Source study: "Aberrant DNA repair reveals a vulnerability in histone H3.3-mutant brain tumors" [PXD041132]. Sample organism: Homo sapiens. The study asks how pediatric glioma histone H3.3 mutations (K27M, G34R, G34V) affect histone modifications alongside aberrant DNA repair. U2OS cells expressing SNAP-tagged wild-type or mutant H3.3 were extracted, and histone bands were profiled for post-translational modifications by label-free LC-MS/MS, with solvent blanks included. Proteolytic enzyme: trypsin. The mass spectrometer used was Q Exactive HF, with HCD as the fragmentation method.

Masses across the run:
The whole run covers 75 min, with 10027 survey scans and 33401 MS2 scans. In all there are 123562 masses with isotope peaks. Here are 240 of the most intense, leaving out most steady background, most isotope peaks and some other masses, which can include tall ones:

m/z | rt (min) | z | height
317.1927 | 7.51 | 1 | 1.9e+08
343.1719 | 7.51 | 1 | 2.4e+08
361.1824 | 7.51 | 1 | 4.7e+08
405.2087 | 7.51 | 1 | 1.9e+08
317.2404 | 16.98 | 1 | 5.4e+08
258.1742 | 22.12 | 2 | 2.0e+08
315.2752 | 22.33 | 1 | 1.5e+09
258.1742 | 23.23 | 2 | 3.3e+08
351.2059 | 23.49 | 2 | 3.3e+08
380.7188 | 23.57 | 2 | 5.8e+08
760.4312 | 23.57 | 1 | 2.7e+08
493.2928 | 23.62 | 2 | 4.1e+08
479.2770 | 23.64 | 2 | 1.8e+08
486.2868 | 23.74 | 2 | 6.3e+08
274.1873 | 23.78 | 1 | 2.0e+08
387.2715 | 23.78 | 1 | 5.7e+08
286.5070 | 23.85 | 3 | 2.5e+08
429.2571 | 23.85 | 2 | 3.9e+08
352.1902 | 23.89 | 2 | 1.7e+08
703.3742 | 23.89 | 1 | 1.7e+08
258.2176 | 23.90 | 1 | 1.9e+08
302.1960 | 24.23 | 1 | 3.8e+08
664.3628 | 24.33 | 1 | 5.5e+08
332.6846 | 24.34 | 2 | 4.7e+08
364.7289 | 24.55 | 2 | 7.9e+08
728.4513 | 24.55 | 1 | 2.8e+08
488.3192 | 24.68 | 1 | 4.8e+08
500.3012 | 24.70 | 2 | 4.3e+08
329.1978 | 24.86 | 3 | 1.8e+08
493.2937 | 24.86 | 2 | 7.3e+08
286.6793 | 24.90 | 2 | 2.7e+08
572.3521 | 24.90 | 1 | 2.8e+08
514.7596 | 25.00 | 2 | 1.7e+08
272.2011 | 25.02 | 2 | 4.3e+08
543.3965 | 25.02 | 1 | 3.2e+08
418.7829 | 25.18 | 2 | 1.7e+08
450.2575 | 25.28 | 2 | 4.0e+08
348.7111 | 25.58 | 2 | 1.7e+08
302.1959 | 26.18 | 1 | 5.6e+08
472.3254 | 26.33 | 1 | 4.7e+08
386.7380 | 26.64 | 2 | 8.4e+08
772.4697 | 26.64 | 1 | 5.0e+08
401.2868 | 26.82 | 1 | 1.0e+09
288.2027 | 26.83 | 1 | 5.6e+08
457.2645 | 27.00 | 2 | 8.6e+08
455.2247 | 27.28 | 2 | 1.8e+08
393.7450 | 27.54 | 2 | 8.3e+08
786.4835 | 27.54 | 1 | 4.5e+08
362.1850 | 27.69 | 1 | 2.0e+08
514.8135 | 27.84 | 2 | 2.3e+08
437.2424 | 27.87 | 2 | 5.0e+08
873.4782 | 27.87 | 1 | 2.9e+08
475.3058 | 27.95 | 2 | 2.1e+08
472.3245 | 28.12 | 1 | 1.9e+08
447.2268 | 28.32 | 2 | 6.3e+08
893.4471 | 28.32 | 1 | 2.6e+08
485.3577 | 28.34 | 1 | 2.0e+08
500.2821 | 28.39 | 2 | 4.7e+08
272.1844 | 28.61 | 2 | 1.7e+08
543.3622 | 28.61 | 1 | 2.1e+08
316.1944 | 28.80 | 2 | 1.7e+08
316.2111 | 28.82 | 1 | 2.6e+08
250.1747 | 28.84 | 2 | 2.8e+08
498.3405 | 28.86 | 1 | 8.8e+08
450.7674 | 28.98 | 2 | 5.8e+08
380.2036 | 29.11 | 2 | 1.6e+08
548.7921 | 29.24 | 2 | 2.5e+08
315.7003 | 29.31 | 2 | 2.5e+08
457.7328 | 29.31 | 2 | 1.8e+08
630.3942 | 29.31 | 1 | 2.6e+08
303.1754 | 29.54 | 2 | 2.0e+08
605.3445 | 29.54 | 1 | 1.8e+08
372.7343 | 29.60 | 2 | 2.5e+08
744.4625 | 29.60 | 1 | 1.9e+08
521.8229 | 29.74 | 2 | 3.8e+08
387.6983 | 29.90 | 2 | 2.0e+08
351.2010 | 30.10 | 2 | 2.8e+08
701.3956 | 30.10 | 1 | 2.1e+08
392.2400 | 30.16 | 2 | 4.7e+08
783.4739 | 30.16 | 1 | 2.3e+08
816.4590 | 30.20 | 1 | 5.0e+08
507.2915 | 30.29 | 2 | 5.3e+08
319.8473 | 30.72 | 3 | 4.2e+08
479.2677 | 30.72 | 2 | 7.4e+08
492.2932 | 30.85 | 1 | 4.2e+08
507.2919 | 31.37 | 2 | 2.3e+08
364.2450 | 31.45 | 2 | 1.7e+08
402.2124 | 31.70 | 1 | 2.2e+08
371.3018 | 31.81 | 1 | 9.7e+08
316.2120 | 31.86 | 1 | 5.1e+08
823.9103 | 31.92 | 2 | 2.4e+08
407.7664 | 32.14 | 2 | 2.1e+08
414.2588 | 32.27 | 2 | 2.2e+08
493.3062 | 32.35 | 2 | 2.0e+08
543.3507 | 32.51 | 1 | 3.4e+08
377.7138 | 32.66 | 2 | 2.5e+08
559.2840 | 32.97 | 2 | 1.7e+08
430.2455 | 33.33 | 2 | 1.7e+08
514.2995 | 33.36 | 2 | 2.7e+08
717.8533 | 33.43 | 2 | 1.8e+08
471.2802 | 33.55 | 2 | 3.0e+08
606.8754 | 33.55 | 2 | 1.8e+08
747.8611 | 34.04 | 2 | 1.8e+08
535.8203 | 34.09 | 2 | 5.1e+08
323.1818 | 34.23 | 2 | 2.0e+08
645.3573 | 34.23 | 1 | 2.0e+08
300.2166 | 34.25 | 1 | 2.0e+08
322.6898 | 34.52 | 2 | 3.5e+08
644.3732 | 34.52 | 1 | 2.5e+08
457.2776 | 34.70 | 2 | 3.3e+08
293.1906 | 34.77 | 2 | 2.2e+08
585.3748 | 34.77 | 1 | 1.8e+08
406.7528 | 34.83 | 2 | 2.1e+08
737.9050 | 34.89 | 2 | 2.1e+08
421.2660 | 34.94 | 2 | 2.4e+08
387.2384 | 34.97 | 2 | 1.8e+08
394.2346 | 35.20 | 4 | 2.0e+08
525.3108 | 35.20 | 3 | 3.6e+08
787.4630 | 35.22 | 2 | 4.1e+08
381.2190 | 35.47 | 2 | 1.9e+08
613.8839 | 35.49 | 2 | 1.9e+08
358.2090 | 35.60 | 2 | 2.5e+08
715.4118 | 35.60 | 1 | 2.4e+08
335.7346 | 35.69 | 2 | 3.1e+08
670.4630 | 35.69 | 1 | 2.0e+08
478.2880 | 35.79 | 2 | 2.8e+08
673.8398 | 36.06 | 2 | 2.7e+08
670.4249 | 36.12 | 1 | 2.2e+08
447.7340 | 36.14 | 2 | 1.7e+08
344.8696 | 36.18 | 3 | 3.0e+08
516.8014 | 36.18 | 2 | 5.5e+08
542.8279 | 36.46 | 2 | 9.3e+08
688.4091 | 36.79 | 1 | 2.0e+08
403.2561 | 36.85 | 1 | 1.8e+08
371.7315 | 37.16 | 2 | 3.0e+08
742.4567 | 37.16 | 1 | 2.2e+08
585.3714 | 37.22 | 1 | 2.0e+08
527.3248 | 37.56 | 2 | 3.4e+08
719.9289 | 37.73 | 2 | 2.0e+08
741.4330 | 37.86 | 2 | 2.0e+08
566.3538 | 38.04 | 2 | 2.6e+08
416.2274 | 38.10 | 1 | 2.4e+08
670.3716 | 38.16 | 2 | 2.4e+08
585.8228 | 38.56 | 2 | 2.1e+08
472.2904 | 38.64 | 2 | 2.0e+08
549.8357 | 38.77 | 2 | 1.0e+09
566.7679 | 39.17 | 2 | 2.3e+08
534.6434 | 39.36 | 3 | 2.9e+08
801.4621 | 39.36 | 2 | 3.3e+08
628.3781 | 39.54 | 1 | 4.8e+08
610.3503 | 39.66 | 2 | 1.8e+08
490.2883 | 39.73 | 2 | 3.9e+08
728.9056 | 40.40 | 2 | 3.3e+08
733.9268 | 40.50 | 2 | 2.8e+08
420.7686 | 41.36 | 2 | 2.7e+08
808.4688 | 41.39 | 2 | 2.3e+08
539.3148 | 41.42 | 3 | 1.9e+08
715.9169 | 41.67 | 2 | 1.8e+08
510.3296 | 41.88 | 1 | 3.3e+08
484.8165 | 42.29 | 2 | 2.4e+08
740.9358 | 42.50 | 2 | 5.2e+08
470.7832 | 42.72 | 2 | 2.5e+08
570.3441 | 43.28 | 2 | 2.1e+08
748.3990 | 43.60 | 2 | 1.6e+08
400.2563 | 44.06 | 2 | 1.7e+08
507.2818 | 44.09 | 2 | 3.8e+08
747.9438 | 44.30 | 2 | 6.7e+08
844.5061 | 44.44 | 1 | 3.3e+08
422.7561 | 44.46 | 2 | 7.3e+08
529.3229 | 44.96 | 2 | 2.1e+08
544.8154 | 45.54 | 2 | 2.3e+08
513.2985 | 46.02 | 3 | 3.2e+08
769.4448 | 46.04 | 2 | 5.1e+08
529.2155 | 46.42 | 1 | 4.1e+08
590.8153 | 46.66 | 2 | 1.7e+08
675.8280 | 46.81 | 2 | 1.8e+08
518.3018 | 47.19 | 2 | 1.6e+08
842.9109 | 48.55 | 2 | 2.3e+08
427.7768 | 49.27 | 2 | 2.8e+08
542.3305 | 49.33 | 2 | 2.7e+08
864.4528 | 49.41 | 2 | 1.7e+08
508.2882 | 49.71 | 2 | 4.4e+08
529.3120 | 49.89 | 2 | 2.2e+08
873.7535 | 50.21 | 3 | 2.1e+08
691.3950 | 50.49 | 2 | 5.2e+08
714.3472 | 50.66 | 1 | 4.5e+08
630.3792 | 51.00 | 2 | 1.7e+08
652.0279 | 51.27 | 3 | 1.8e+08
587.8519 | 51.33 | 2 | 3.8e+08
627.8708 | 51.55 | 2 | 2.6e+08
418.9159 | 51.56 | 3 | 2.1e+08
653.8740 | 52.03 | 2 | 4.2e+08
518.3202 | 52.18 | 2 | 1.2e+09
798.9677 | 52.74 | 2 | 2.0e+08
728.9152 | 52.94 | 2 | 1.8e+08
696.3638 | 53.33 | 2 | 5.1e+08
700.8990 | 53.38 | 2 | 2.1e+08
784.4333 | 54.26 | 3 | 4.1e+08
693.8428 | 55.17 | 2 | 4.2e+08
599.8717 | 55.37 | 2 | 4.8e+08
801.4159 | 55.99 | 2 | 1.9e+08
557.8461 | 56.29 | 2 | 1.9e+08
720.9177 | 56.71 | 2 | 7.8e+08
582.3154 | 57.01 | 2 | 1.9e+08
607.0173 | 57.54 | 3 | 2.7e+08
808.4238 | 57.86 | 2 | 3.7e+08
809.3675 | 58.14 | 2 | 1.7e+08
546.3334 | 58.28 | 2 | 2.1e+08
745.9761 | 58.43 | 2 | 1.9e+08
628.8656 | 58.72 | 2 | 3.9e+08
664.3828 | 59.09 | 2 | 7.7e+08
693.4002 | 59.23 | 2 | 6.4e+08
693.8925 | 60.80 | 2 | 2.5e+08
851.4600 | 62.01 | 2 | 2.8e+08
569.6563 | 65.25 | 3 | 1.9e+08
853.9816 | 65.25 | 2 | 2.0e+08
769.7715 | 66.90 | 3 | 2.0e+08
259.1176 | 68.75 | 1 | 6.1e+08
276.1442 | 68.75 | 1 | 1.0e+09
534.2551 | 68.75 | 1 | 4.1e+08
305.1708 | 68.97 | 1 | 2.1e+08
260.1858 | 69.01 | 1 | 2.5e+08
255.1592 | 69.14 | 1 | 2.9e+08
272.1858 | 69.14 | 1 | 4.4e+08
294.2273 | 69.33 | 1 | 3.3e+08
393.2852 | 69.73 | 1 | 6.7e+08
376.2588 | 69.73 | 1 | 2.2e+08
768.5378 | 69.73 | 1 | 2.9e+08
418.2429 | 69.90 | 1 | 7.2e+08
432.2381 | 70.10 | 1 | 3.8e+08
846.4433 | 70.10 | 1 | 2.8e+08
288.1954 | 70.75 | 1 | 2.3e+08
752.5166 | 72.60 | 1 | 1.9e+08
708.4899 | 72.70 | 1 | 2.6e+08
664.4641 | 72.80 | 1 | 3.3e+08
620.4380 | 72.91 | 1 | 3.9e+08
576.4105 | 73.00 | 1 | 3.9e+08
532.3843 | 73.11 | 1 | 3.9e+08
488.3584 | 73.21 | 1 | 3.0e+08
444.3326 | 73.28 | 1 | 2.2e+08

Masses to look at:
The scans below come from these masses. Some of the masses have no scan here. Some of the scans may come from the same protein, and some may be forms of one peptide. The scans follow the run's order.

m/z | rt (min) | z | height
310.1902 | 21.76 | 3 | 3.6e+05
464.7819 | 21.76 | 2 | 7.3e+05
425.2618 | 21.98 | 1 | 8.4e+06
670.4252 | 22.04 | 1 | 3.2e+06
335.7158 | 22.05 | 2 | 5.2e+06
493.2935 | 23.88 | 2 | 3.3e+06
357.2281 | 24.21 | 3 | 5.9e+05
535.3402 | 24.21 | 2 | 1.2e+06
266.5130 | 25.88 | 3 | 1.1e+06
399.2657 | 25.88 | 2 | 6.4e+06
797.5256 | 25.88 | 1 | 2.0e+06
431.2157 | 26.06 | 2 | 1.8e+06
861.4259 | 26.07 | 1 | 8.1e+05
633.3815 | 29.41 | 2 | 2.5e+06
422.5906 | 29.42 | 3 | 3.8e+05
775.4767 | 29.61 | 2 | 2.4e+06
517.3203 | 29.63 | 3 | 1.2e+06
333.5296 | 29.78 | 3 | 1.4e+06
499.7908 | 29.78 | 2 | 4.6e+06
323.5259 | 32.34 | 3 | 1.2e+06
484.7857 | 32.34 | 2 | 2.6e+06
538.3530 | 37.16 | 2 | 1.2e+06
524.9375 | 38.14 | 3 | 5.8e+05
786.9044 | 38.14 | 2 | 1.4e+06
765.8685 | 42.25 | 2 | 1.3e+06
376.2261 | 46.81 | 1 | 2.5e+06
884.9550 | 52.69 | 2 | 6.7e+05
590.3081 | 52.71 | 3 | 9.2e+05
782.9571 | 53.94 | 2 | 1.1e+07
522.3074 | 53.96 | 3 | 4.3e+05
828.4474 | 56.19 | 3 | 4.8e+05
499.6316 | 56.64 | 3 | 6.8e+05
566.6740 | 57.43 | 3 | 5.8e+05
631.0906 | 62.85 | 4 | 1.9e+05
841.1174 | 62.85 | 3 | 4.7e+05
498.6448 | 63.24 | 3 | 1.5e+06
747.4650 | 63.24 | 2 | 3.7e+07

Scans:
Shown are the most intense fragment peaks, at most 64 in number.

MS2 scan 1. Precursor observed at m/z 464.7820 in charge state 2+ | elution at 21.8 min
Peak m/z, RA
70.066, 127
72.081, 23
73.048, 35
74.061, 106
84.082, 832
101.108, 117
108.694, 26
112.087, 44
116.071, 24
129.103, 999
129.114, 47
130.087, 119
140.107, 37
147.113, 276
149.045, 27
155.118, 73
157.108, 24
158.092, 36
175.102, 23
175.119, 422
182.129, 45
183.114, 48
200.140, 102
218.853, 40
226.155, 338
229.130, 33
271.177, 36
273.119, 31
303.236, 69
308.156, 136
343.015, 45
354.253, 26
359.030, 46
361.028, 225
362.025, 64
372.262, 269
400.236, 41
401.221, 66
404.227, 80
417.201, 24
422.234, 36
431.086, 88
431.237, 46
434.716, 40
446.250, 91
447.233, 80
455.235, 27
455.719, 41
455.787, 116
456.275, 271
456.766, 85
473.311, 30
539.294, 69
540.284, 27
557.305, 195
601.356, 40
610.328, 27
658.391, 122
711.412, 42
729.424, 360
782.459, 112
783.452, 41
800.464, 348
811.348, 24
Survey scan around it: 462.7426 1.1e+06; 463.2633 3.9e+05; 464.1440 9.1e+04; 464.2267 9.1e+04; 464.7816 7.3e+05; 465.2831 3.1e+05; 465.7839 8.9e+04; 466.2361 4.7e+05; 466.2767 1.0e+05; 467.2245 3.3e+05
Peptide: KAAGGATPKK - 99%
Fragment assignments: y1+ (147.113), y3+ (372.262), y4+ (473.311), y7+ (658.391), y8+ (729.424), y9+ (800.464), b2+ (200.140), b3+ (271.177), b7+ (557.305), b9+ (782.459), y1-H2O+ (129.103), y1-NH3+ (130.087), y3-H2O+ (354.253), y8-H2O+ (711.412), b2-H2O+ (182.129), b2-NH3+ (183.114), b7-H2O+ (539.294), b7-NH3+ (540.284), a1+ (101.108), parent-NH3++ (456.275), Imm-P (70.066), Imm-T (74.061), Imm-K-NH3 (84.082)

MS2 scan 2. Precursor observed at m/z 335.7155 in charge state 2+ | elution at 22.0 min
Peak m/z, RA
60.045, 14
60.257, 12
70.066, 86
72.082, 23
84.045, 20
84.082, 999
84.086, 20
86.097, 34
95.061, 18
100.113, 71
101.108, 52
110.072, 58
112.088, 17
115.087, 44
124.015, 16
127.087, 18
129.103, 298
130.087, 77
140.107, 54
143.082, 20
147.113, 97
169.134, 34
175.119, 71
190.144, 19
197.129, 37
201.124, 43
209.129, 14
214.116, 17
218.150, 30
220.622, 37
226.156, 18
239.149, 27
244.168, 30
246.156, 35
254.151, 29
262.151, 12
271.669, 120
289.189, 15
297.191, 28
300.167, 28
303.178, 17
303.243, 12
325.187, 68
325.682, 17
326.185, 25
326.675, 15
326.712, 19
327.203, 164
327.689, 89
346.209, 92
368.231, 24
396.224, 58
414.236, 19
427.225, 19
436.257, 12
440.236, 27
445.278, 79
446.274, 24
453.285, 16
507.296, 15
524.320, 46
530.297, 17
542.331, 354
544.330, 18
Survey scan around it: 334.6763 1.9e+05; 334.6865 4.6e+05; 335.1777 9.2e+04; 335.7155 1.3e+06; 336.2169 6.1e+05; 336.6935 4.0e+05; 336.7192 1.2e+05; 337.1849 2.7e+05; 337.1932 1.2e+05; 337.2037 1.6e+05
Peptide: KPVGAAK - 99%
Fragment assignments: y1+ (147.113), y2+ (218.150), y3+ (289.189), y4+ (346.209), y5+ (445.278), y6+ (542.331), y6++ (271.669), b2+ (226.156), b5+ (453.285), b6+ (524.320), y1-H2O+ (129.103), y1-NH3+ (130.087), y2-NH3+ (201.124), b2-NH3+ (209.129), b5-NH3+ (436.257), b6-NH3+ (507.296), b6-NH3++ (254.151), a1+ (101.108), parent-H2O++ (326.712), parent-NH3++ (327.203), int. PVGA (325.187), int. PVGAA (396.224), Imm-P (70.066), Imm-V (72.082), Imm-K-NH3 (84.082)

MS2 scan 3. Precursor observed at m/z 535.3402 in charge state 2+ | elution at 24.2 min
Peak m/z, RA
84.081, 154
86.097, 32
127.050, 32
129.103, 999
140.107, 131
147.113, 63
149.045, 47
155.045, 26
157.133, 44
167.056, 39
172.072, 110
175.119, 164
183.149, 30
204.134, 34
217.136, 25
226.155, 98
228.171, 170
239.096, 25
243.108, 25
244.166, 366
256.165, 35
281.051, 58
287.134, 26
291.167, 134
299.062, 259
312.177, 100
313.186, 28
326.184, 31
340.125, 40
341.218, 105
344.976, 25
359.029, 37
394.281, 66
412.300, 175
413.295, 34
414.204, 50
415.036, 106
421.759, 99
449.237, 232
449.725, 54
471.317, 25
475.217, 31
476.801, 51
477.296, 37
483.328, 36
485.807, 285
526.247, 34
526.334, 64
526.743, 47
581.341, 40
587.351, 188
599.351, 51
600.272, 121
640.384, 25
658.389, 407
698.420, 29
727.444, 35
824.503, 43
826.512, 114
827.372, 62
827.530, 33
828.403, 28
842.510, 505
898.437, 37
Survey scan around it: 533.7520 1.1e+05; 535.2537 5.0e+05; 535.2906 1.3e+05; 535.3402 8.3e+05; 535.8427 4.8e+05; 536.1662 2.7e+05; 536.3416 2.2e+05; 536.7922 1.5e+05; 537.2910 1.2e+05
Peptide: VKK[Propionyl]AGGTKPK - 90%
Fragment assignments: y1+ (147.113), y2+ (244.166), y6+ (587.351), y7+ (658.389), y8+ (842.510), y8++ (421.759), y9++ (485.807), b2+ (228.171), b4+ (483.328), b7+ (698.420), b8+ (826.512), y1-H2O+ (129.103), y2-H2O+ (226.155), y7-H2O+ (640.384), y8-H2O+ (824.503), y9-H2O++ (476.801), y9-NH3++ (477.296), b3-H2O+ (394.281), parent-H2O++ (526.334), int. K[Propionyl]A (256.165), int. AGGT (287.134), int. K[Propionyl]AG (313.186), Imm-K-NH3 (84.081)

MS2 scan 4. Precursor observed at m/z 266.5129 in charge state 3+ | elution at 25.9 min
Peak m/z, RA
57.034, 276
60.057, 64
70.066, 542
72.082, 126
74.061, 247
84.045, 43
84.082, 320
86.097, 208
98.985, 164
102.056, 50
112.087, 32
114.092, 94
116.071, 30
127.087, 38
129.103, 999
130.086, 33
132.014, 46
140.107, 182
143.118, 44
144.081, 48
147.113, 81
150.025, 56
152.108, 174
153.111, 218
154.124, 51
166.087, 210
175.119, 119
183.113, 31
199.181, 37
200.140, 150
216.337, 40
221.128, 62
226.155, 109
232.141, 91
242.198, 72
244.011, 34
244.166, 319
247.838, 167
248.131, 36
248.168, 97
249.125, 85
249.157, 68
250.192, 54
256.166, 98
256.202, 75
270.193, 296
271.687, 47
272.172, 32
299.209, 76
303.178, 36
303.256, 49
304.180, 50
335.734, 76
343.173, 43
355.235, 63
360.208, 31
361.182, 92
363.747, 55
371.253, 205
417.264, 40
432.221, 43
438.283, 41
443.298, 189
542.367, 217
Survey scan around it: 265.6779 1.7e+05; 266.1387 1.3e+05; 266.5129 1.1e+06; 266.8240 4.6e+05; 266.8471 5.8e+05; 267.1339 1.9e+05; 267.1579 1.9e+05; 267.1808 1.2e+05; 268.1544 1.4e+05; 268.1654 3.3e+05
Peptide: AK[Propionyl]VAKPK - 90%
Fragment assignments: y1+ (147.113), y1++ (74.061), y2+ (244.166), y4+ (443.298), y5+ (542.367), y5++ (271.687), y6++ (363.747), b2+ (256.166), b3+ (355.235), y1-H2O+ (129.103), y1-NH3+ (130.086), y2-H2O+ (226.155), int. VAK (299.209), Imm-P (70.066), Imm-V (72.082), Imm-K-NH3 (84.082)

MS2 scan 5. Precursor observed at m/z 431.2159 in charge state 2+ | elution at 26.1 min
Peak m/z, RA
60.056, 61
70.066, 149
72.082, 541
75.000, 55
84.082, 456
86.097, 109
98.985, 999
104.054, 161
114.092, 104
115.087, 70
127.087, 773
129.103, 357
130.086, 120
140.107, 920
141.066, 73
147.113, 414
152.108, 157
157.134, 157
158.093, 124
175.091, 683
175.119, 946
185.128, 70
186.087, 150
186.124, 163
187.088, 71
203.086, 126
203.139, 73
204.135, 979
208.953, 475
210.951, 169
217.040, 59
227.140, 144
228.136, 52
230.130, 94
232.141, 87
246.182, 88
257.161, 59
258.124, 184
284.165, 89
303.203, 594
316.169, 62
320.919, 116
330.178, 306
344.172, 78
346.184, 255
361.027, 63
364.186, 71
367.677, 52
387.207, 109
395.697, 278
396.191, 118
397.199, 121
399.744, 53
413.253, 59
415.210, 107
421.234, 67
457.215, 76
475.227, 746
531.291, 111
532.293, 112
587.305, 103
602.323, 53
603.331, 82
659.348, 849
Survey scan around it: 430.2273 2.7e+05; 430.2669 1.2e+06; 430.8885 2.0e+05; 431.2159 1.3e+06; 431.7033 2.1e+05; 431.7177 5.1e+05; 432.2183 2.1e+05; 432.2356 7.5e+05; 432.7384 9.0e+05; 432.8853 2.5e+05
Peptide: AMK[Propionyl]ENGR - 90%
Fragment assignments: y1+ (175.119), y2+ (232.141), y3+ (346.184), y4+ (475.227), y5+ (659.348), y5++ (330.178), y6++ (395.697), b2+ (203.086), b3+ (387.207), y1-NH3+ (158.093), y4-H2O+ (457.215), a2+ (175.091), Imm-M (104.054)

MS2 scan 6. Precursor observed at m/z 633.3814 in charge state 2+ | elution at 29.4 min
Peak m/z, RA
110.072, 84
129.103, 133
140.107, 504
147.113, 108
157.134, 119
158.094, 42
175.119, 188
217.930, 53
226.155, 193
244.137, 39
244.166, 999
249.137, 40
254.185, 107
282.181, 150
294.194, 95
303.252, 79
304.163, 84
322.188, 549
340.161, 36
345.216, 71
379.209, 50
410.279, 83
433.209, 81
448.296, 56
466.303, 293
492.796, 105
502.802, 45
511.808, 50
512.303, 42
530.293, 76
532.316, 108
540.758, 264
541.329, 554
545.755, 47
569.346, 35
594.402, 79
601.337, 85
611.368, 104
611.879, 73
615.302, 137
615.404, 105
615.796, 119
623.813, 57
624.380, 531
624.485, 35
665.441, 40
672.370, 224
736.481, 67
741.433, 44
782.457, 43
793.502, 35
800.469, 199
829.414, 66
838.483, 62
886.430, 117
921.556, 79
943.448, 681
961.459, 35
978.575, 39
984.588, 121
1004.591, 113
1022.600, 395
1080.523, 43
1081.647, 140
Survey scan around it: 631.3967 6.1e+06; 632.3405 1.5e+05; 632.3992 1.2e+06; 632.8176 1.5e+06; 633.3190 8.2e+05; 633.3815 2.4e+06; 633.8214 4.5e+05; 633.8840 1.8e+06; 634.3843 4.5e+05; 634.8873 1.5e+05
Peptide: K[Propionyl]PK[Propionyl]KAAGGATPK - 90%
Fragment assignments: y1+ (147.113), y2+ (244.166), y3+ (345.216), y6+ (530.293), y7+ (601.337), y8+ (672.370), y9+ (800.469), y10+ (984.588), y10++ (492.796), y11+ (1081.647), y11++ (541.329), b2+ (282.181), b3+ (466.303), b4+ (594.402), b5+ (665.441), b6+ (736.481), b7+ (793.502), b9+ (921.556), b10+ (1022.600), b10++ (511.808), y1-H2O+ (129.103), y2-H2O+ (226.155), y9-H2O+ (782.457), y11-H2O++ (532.316), b3-H2O+ (448.296), b10-H2O+ (1004.591), b10-H2O++ (502.802), a1+ (157.134), a2+ (254.185), parent-H2O++ (624.380), int. PK[Propionyl]K (410.279)

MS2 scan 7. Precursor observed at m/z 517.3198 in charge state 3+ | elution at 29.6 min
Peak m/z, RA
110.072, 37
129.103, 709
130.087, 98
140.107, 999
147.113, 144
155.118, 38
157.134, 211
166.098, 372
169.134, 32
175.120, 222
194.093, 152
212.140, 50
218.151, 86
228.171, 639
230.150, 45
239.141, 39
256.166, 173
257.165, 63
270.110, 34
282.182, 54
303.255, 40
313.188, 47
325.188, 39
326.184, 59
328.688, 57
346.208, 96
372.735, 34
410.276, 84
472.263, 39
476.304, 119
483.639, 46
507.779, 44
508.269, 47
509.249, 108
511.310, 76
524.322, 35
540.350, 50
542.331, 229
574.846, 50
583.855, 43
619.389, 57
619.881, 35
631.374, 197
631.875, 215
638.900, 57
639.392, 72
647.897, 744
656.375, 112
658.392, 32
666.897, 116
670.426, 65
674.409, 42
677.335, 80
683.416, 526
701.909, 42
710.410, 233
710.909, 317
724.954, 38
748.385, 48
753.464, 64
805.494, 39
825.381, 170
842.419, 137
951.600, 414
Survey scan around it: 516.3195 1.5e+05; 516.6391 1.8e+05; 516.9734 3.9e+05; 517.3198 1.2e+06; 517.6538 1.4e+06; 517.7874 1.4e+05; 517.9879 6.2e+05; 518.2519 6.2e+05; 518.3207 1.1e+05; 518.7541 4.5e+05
Relative to scan 2, the neutral mass is about 879.52 Da heavier. Recurring here: that scan's y1+, y2+, y4+ and y6+.
Peptide: K[Propionyl]AGGTKPK[Propionyl]KPVGAAK - 85%
Fragment assignments: y1+ (147.113), y2+ (218.151), y4+ (346.208), y6+ (542.331), y7+ (670.426), y9+ (951.600), y9++ (476.304), y10++ (540.350), y12++ (619.389), y13++ (647.897), y14++ (683.416), b2+ (256.166), b3+ (313.188), y1-H2O+ (129.103), y1-NH3+ (130.087), y14-H2O++ (674.409), b2-NH3+ (239.141), b13-NH3++ (658.392), a1+ (157.134), a2+ (228.171), int. TK-H2O (212.140), int. TK (230.150), int. PK[Propionyl] (282.182), int. PVGA (325.188), int. KPK[Propionyl] (410.276)

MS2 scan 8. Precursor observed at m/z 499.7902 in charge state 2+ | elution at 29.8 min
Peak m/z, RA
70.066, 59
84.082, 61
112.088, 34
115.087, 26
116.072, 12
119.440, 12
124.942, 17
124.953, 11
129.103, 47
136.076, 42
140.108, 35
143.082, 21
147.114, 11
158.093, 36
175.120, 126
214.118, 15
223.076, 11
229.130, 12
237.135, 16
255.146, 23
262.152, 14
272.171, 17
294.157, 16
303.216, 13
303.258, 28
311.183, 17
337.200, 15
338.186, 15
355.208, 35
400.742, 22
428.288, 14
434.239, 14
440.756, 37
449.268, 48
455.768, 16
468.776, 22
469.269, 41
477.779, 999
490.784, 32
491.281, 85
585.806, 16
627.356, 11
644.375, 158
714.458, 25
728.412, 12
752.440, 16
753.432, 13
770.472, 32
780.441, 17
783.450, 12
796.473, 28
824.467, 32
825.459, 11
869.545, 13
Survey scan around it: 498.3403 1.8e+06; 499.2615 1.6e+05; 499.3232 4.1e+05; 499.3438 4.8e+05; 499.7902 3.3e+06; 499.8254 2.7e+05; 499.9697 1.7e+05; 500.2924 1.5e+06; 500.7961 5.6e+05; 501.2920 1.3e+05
Peptide: TPRPLTSAR - 99%
Fragment assignments: y1+ (175.120), y4+ (434.239), y6+ (644.375), y7++ (400.742), y8++ (449.268), b3+ (355.208), b7+ (753.432), b8+ (824.467), y1-NH3+ (158.093), y2-NH3+ (229.130), y7-NH3+ (783.450), y8-NH3++ (440.756), b3-H2O+ (337.200), b3-NH3+ (338.186), a8+ (796.473), parent-H2O++ (490.784), parent-NH3++ (491.281), Imm-P (70.066), Imm-R-NH3 (112.088)

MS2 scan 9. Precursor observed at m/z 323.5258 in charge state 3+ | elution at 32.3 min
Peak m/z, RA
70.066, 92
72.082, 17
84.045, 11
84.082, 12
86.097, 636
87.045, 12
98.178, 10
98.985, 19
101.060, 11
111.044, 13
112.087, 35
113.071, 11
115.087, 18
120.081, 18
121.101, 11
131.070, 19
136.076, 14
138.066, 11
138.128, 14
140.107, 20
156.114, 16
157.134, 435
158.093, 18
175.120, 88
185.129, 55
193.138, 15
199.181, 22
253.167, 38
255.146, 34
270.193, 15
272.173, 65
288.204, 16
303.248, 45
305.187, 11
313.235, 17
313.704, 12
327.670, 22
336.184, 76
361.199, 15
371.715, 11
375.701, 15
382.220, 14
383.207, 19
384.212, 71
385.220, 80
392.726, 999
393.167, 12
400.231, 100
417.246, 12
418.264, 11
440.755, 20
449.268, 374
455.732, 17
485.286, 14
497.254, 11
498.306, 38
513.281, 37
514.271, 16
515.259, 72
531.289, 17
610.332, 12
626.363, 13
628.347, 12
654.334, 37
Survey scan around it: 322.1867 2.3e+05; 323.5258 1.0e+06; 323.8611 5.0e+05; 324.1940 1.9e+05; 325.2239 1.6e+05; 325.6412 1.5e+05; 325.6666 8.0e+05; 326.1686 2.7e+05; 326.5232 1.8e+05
Peptide: ALLRDQPR - 99%
Fragment assignments: y1+ (175.120), y2+ (272.173), y3+ (400.231), y4+ (515.259), y5++ (336.184), y6++ (392.726), y7++ (449.268), b2+ (185.129), y1-NH3+ (158.093), y2-NH3+ (255.146), y3-H2O+ (382.220), y3-NH3+ (383.207), y5-NH3+ (654.334), y5-NH3++ (327.670), y6-NH3++ (384.212), y7-NH3++ (440.755), a2+ (157.134), int. LR (270.193), int. LRD (385.220), int. LLRD (498.306), int. LRDQ (513.281), Imm-P (70.066), Imm-Q-NH3 (84.045), Imm-L/I (86.097), Imm-R-NH3 (112.087)

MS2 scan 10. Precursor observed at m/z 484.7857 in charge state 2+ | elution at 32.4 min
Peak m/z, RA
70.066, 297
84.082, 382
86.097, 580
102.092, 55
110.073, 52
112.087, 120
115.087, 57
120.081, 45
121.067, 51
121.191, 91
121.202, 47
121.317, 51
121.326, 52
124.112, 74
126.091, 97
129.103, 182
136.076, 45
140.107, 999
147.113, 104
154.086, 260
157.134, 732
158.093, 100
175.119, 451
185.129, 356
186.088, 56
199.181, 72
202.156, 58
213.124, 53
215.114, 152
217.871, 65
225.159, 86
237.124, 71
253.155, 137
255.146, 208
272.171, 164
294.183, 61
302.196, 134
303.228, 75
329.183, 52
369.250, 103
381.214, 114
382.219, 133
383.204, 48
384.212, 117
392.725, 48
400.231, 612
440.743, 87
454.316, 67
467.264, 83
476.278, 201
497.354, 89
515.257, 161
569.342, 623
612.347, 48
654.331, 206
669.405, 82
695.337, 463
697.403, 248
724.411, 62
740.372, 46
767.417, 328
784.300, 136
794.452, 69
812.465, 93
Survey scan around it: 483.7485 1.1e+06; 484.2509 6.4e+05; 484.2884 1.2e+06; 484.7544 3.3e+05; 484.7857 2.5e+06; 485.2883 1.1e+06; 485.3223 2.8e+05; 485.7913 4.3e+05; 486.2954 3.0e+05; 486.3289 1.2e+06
The same neutral mass as scan 9, at another charge and at about the same time. The peaks in common include that scan's b2+, y1+, y2+, y3+, y4+ and y6++.
Peptide: ALLRDQPR - 98%
Fragment assignments: y1+ (175.119), y2+ (272.171), y3+ (400.231), y4+ (515.257), y6++ (392.725), b2+ (185.129), b4+ (454.316), b5+ (569.342), b6+ (697.403), b7+ (794.452), y1-NH3+ (158.093), y2-NH3+ (255.146), y3-H2O+ (382.219), y3-NH3+ (383.204), y5-NH3+ (654.331), y6-NH3+ (767.417), y6-NH3++ (384.212), a2+ (157.134), a6+ (669.405), parent-NH3++ (476.278), Imm-P (70.066), Imm-L/I (86.097), Imm-R-NH3 (112.087)

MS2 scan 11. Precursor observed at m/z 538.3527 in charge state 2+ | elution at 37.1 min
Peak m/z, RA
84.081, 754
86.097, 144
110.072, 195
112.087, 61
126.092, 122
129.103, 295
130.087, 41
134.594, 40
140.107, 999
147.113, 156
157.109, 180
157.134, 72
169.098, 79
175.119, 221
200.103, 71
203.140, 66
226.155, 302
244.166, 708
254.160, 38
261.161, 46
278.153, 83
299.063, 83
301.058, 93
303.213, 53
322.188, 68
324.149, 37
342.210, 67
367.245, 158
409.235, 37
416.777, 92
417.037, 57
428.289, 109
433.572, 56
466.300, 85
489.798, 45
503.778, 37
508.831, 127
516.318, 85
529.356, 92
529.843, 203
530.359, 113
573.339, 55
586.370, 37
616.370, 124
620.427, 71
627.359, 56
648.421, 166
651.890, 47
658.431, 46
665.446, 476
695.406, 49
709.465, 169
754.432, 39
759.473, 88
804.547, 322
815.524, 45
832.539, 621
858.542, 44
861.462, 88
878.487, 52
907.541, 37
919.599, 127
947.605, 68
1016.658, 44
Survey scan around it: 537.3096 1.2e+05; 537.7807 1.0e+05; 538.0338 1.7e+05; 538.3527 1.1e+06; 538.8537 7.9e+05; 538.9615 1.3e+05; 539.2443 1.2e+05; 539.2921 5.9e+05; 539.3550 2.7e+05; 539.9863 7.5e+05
Peptide: RPLPK[Propionyl]K[Propionyl]PK - 90%
Fragment assignments: y1+ (147.113), y2+ (244.166), y3+ (428.289), y5+ (709.465), y7+ (919.599), b2+ (254.160), b3+ (367.245), b5+ (648.421), b6+ (832.539), b6++ (416.777), y1-H2O+ (129.103), y1-NH3+ (130.087), y2-H2O+ (226.155), b6-NH3+ (815.524), a5+ (620.427), a6+ (804.547), parent-H2O++ (529.356), parent-NH3++ (529.843), int. PK[Propionyl]K[Propionyl] (466.300), Imm-K-NH3 (84.081), Imm-L/I (86.097), Imm-R-NH3 (112.087)

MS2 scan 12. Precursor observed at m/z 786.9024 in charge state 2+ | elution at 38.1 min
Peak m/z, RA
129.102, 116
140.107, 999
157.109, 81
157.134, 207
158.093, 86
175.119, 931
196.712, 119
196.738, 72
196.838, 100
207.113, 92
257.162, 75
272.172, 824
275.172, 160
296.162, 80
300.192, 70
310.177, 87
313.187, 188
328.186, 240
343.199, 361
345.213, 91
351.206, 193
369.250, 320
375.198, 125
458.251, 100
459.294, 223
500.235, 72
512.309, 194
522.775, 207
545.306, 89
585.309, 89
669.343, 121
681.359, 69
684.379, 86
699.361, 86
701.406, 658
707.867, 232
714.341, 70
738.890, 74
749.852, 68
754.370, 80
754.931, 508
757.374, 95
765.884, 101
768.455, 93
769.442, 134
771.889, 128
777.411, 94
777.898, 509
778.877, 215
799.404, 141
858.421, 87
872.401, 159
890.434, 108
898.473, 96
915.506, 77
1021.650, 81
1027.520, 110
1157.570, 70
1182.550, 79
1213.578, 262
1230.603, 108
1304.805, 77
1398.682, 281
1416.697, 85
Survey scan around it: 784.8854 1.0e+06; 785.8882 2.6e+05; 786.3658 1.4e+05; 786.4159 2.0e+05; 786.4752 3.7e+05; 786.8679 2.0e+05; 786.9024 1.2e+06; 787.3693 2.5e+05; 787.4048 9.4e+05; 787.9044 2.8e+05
Peptide: SAK[Propionyl]GEEVDVARAER - 90%
Fragment assignments: y1+ (175.119), y3+ (375.198), y6+ (701.406), y8+ (915.506), y8++ (458.251), y9++ (522.775), y11+ (1230.603), y12++ (707.867), b3+ (343.199), b7+ (757.374), b8+ (872.401), b13+ (1398.682), y1-H2O+ (157.109), y1-NH3+ (158.093), y5-NH3+ (585.309), y6-NH3+ (684.379), y7-NH3+ (799.404), y8-NH3+ (898.473), y9-NH3+ (1027.520), y11-NH3+ (1213.578), y12-NH3++ (699.361), parent-H2O++ (777.898), int. AK[Propionyl]G (313.187), int. K[Propionyl]GEE (500.235)

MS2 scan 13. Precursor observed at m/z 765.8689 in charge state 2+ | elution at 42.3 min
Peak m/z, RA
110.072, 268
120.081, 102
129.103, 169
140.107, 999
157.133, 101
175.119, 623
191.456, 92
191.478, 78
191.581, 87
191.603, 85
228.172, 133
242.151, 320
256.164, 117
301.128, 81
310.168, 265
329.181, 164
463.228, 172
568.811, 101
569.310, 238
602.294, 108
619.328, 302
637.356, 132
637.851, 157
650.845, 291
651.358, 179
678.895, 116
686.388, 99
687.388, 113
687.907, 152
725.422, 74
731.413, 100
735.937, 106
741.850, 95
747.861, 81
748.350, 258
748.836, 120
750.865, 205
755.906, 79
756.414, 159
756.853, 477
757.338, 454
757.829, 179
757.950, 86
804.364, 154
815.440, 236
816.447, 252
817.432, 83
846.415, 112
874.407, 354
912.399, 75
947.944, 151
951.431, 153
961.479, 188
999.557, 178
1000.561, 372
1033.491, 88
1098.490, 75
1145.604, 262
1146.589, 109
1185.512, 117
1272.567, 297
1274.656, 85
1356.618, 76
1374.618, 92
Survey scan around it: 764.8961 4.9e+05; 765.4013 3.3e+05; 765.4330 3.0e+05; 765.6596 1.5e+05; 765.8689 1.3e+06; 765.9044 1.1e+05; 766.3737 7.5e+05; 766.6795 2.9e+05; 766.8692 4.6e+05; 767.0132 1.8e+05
Peptide: GK[Propionyl]SSFFSDRGSGSR - 40%
Fragment assignments: y1+ (175.119), y5+ (463.228), y6+ (619.328), b2+ (242.151), b3+ (329.181), b8+ (912.399), b13+ (1356.618), y6-NH3+ (602.294), y8-NH3+ (804.364), y9-NH3+ (951.431), y10-NH3+ (1098.490), y12-NH3+ (1272.567), Imm-F (120.081)

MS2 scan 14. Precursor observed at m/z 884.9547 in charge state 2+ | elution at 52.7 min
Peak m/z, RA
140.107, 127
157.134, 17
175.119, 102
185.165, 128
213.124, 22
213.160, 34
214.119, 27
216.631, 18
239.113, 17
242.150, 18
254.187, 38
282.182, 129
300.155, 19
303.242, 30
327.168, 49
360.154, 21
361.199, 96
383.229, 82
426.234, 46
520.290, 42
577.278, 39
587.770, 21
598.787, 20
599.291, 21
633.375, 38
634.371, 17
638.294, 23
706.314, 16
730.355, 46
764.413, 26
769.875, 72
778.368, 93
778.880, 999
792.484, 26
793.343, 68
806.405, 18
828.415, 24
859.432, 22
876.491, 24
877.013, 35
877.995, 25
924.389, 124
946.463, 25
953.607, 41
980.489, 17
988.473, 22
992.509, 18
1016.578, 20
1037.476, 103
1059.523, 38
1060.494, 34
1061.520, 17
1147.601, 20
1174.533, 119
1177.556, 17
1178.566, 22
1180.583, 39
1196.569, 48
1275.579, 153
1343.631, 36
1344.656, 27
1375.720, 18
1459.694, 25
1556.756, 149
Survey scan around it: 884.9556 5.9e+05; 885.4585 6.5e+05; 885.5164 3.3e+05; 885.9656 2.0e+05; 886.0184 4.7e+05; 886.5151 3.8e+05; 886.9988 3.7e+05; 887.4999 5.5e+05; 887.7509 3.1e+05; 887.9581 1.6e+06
Peptide: LVPK[Propionyl]THLMSESEWR - 90%
Fragment assignments: y1+ (175.119), y2+ (361.199), y4+ (577.278), y5+ (706.314), y6+ (793.343), y7+ (924.389), y8+ (1037.476), y9+ (1174.533), y9++ (587.770), y10+ (1275.579), y10++ (638.294), y11+ (1459.694), y11++ (730.355), y12+ (1556.756), y12++ (778.880), y13++ (828.415), b2+ (213.160), y12-H2O++ (769.875), a2+ (185.165), int. TH (239.113), int. PK[Propionyl]-CO (254.187), int. PK[Propionyl] (282.182), int. PK[Propionyl]T (383.229), int. PK[Propionyl]TH (520.290), int. PK[Propionyl]THL (633.375), int. PK[Propionyl]THLM (764.413)

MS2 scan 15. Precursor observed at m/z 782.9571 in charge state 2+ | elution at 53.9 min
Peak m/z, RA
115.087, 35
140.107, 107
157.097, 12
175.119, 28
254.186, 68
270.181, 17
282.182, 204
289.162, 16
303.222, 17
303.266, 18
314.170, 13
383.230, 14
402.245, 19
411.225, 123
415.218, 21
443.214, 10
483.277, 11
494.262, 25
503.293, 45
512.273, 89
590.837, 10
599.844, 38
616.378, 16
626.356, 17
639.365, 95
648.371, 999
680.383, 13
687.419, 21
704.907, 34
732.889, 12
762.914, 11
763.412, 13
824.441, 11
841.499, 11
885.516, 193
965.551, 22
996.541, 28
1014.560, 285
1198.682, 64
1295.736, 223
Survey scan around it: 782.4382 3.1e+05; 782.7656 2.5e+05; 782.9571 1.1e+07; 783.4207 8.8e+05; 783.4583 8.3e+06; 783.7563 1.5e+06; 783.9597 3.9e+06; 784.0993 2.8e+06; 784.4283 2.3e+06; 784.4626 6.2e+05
Peptide: VGIPK[Propionyl]ETPALTINR - 90%
Fragment assignments: y1+ (175.119), y2+ (289.162), y3+ (402.245), y4+ (503.293), y5+ (616.378), y6+ (687.419), y8+ (885.516), y9+ (1014.560), y10+ (1198.682), y10++ (599.844), y11+ (1295.736), y11++ (648.371), y12++ (704.907), b2+ (157.097), b3+ (270.181), y9-H2O+ (996.541), y10-H2O++ (590.837), y11-H2O++ (639.365), int. PK[Propionyl]-CO (254.186), int. PK[Propionyl] (282.182), int. K[Propionyl]E (314.170), int. TPAL (383.230), int. PK[Propionyl]E (411.225), int. K[Propionyl]ET (415.218), int. PK[Propionyl]ET (512.273)

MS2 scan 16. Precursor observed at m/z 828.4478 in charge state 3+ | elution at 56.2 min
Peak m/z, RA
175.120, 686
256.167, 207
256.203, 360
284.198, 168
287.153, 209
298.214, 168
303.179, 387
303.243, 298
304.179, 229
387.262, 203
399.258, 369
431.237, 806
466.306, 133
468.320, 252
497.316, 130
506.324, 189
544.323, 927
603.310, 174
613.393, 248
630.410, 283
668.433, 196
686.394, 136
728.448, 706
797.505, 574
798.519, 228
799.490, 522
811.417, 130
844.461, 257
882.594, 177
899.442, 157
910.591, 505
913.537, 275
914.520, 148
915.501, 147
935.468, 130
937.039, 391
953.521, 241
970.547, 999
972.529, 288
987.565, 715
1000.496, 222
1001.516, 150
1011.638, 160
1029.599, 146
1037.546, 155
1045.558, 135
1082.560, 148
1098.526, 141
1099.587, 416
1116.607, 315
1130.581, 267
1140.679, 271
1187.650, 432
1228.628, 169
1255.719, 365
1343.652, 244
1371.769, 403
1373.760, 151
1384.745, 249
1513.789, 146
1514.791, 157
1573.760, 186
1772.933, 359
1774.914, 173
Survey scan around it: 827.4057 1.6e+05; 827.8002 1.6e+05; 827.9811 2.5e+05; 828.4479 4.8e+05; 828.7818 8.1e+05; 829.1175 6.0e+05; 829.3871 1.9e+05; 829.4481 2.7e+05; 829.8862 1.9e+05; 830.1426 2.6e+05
Peptide: FRPVLK[Propionyl]LTEDEEGNAK[Propionyl]LQQR - 90%
Fragment assignments: y1+ (175.120), y2+ (303.179), y3+ (431.237), y4+ (544.323), y5+ (728.448), y6+ (799.490), y7+ (913.537), y8+ (970.547), y9+ (1099.587), y10+ (1228.628), y11+ (1343.652), y13+ (1573.760), b2+ (304.179), b5+ (613.393), b6+ (797.505), b6++ (399.258), b7+ (910.591), b8+ (1011.638), b8++ (506.324), b9+ (1140.679), b10+ (1255.719), b11+ (1384.745), b12+ (1513.789), y8-NH3+ (953.521), y9-NH3+ (1082.560), b2-NH3+ (287.153), b8-H2O++ (497.316), a7+ (882.594), int. AK[Propionyl] (256.167), int. LK[Propionyl] (298.214), b12+ iso1 (1514.791)

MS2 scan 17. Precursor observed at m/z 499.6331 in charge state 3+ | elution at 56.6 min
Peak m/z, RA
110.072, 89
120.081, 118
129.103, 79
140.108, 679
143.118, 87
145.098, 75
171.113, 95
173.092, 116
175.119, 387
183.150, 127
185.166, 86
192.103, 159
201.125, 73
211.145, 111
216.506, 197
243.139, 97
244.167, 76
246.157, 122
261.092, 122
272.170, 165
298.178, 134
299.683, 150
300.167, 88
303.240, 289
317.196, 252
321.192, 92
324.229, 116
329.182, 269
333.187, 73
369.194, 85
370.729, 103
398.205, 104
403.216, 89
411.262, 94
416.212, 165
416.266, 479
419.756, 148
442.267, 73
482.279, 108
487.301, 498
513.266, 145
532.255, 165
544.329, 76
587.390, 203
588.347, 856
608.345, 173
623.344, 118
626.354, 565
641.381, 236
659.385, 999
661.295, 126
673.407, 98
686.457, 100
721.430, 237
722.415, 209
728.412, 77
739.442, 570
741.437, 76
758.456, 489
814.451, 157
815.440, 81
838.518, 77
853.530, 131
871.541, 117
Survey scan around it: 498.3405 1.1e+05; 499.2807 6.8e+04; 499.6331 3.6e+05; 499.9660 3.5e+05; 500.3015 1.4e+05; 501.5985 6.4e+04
Peptide: SGK[Propionyl]SPILVATAVAAR - 75%
Fragment assignments: y1+ (175.119), y2+ (246.157), y3+ (317.196), y4+ (416.266), y5+ (487.301), y6+ (588.347), y7+ (659.385), y8+ (758.456), y9+ (871.541), b3+ (329.182), b4+ (416.212), b5+ (513.266), b6+ (626.354), b7+ (739.442), b8+ (838.518), b8++ (419.756), y3-NH3+ (300.167), y7-H2O+ (641.381), y7-H2O++ (321.192), y8-NH3+ (741.437), y8-H2O++ (370.729), y9-H2O+ (853.530), b4-H2O+ (398.205), b6-H2O+ (608.345), b7-H2O+ (721.430), b7-NH3+ (722.415), int. VA-CO (143.118), int. AT-CO (145.098), int. VA (171.113), int. AT (173.092), int. PI-CO (183.150), int. PI (211.145), int. SPI (298.178), int. PIL (324.229), int. SPIL (411.262)

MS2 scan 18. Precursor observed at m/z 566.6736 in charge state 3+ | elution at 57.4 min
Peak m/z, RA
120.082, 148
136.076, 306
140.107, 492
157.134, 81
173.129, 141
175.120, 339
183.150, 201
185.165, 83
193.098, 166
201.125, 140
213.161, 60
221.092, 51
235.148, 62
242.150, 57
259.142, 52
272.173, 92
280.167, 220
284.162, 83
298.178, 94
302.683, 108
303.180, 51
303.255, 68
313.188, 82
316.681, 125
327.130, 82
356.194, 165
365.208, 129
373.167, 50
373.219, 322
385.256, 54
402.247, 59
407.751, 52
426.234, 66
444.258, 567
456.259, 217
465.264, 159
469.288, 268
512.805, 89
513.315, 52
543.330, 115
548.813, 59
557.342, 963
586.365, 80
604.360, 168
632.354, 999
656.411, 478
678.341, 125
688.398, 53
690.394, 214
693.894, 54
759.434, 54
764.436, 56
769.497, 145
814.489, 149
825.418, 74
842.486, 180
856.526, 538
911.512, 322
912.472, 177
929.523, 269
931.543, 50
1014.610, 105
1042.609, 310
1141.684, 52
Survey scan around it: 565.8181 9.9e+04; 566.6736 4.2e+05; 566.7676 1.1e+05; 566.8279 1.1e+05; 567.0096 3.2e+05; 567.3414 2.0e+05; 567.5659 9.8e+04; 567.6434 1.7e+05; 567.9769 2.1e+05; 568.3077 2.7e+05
Peptide: RK[Propionyl]QYPISLVLAPTR - 90%
Fragment assignments: y1+ (175.120), y3+ (373.219), y4+ (444.258), y5+ (557.342), y6+ (656.411), y7+ (769.497), y7++ (385.256), y8+ (856.526), b3+ (469.288), b3++ (235.148), b4+ (632.354), b4++ (316.681), b5++ (365.208), b6+ (842.486), b7+ (929.523), b7++ (465.264), b8+ (1042.609), b9+ (1141.684), y2-NH3+ (259.142), y3-NH3+ (356.194), b7-H2O+ (911.512), b7-H2O++ (456.259), b8-H2O++ (512.805), a4+ (604.360), a8+ (1014.610), int. IS-CO (173.129), int. LV-CO (185.165), int. IS (201.125), int. LV (213.161), int. PIS-H2O (280.167), int. PIS (298.178), int. K[Propionyl]Q (313.188), Imm-Y (136.076)

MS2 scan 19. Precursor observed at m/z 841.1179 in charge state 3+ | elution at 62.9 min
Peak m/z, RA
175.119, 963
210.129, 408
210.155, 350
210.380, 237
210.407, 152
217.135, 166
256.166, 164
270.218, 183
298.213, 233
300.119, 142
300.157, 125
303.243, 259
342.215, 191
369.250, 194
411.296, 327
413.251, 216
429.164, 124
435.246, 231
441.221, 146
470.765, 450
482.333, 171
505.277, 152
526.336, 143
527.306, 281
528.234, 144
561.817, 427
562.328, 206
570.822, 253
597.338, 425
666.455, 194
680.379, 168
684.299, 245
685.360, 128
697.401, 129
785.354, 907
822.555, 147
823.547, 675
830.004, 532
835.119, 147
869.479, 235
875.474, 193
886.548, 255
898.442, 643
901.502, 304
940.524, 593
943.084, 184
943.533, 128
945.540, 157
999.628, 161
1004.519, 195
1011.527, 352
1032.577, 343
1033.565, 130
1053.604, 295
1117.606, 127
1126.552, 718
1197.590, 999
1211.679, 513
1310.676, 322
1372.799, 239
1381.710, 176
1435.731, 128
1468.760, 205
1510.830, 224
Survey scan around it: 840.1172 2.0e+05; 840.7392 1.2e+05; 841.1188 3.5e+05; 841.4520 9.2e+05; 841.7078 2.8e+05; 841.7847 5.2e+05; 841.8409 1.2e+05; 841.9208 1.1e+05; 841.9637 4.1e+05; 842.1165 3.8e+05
Peptide: SALRQEK[Propionyl]ALSAIADLLTNEHER - 90%
Fragment assignments: y1+ (175.119), y3+ (441.221), y5+ (684.299), y6+ (785.354), y7+ (898.442), y8+ (1011.527), y9+ (1126.552), y10+ (1197.590), y11+ (1310.676), y12+ (1381.710), y13+ (1468.760), b6+ (685.360), b7+ (869.479), b7++ (435.246), b8+ (940.524), b8++ (470.765), b9+ (1053.604), b9++ (527.306), b10++ (570.822), b11+ (1211.679), b14+ (1510.830), b10-H2O++ (561.817), b11-H2O++ (597.338), parent-H2O+++ (835.119), int. K[Propionyl]A (256.166), int. IAD (300.157), int. K[Propionyl]AL (369.250)

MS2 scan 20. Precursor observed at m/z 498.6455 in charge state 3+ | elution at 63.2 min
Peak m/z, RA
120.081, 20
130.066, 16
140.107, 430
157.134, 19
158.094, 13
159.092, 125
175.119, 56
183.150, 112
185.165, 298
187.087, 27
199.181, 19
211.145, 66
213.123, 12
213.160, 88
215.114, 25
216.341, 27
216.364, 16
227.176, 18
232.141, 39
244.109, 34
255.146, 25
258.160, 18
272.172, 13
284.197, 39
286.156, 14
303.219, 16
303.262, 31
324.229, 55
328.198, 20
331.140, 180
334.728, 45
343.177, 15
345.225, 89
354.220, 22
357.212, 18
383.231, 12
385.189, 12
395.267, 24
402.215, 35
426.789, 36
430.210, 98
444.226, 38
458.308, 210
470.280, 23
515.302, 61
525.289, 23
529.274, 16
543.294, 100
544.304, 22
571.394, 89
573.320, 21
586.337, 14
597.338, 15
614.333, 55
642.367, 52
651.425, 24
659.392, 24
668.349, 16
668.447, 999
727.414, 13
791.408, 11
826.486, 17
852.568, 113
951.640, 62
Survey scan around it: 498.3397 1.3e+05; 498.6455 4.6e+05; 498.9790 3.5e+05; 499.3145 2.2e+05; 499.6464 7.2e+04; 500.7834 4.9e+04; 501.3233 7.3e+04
Peptide: LVSGWVK[Propionyl]PIIIGR - 90%
Fragment assignments: y1+ (175.119), y2+ (232.141), y3+ (345.225), y4+ (458.308), y5+ (571.394), y6+ (668.447), y6++ (334.728), y7+ (852.568), y7++ (426.789), y8+ (951.640), b2+ (213.160), b4+ (357.212), b5+ (543.294), b6+ (642.367), b7+ (826.486), y1-NH3+ (158.094), y2-NH3+ (215.114), y3-NH3+ (328.198), y6-NH3+ (651.425), b5-H2O+ (525.289), a2+ (185.165), a5+ (515.302), int. PI-CO (183.150), int. II-CO (199.181), int. PI (211.145), int. II (227.176), int. GW (244.109), int. WV-CO (258.160), int. VK[Propionyl] (284.197), int. WV (286.156), int. PII (324.229), int. SGW (331.140), int. GWV (343.177), int. K[Propionyl]PI (395.267), int. VSGW (430.210), int. WVK[Propionyl] (470.280), Imm-W (159.092)

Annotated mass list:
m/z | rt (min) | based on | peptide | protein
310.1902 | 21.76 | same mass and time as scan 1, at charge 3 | KAAGGATPKK | H1-2
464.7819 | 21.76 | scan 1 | KAAGGATPKK | H1-2
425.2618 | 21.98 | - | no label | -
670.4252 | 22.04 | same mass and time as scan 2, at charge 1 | KPVGAAK | H1-2
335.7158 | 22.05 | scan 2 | KPVGAAK | H1-2
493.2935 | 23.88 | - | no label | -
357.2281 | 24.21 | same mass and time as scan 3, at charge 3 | VKK[Propionyl]AGGTKPK | H1-2
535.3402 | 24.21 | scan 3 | VKK[Propionyl]AGGTKPK | H1-2
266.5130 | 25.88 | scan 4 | AK[Propionyl]VAKPK | H1-2
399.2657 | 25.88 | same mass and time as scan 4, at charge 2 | AK[Propionyl]VAKPK | H1-2
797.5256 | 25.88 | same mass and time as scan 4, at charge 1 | AK[Propionyl]VAKPK | H1-2
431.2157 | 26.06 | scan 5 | AMK[Propionyl]ENGR | DDX3X
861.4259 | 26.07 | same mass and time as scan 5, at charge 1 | AMK[Propionyl]ENGR | DDX3X
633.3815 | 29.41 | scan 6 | K[Propionyl]PK[Propionyl]KAAGGATPK | H1-2
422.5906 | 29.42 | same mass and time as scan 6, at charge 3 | K[Propionyl]PK[Propionyl]KAAGGATPK | H1-2
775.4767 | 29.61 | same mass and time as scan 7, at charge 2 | K[Propionyl]AGGTKPK[Propionyl]KPVGAAK | H1-2
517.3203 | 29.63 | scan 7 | K[Propionyl]AGGTKPK[Propionyl]KPVGAAK | H1-2
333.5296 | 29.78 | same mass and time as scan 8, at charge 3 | TPRPLTSAR | RRP1
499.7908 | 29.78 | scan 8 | TPRPLTSAR | RRP1
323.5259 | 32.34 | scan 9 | ALLRDQPR | RRP1
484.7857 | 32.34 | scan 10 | ALLRDQPR | RRP1
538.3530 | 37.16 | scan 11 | RPLPK[Propionyl]K[Propionyl]PK | CKS1B
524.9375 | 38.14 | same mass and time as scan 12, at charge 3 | SAK[Propionyl]GEEVDVARAER | DDAH1
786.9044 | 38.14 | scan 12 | SAK[Propionyl]GEEVDVARAER | DDAH1
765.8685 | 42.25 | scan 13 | GK[Propionyl]SSFFSDRGSGSR (only a guess) | DDX3X, if the peptide is right
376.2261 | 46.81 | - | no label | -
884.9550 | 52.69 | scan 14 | LVPK[Propionyl]THLMSESEWR | CKS1B
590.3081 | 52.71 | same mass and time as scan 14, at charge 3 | LVPK[Propionyl]THLMSESEWR | CKS1B
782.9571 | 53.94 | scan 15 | VGIPK[Propionyl]ETPALTINR | ACAA2
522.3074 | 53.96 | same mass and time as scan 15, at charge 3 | VGIPK[Propionyl]ETPALTINR | ACAA2
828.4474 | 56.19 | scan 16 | FRPVLK[Propionyl]LTEDEEGNAK[Propionyl]LQQR | PDHX
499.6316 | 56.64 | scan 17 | SGK[Propionyl]SPILVATAVAAR (uncertain) | DDX3X (or a close relative), if the peptide is right
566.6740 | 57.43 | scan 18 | RK[Propionyl]QYPISLVLAPTR | DDX3X (or a close relative)
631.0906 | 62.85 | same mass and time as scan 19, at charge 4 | SALRQEK[Propionyl]ALSAIADLLTNEHER | CTNND1
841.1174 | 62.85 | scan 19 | SALRQEK[Propionyl]ALSAIADLLTNEHER | CTNND1
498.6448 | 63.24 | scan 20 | LVSGWVK[Propionyl]PIIIGR | IDH1
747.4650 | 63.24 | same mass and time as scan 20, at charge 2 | LVSGWVK[Propionyl]PIIIGR | IDH1

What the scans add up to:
- Scans 1, 2, 3, 4, 6 and 7: 6 peptides of Histone H1.2 (H1-2, P16403). These scans cover residues 120-149 and 177-183 of its 213 residues.
- Scans 5 and 18: 2 peptides of ATP-dependent RNA helicase DDX3X (DDX3X, O00571). These scans cover residues 253-259 and 263-276 of its 662 residues. 1 of the peptides could also come from a close relative. Scans 13 and 17 may belong here too.
- Scans 8, 9 and 10: 2 peptides of Ribosomal RNA processing protein 1 homolog A (RRP1, P56182). These scans cover residues 416-423 and 436-444 of its 461 residues.
- Scans 11 and 14: 2 peptides of Cyclin-dependent kinases regulatory subunit 1 (CKS1B, P61024). These scans cover residues 31-44 and 71-78 of its 79 residues.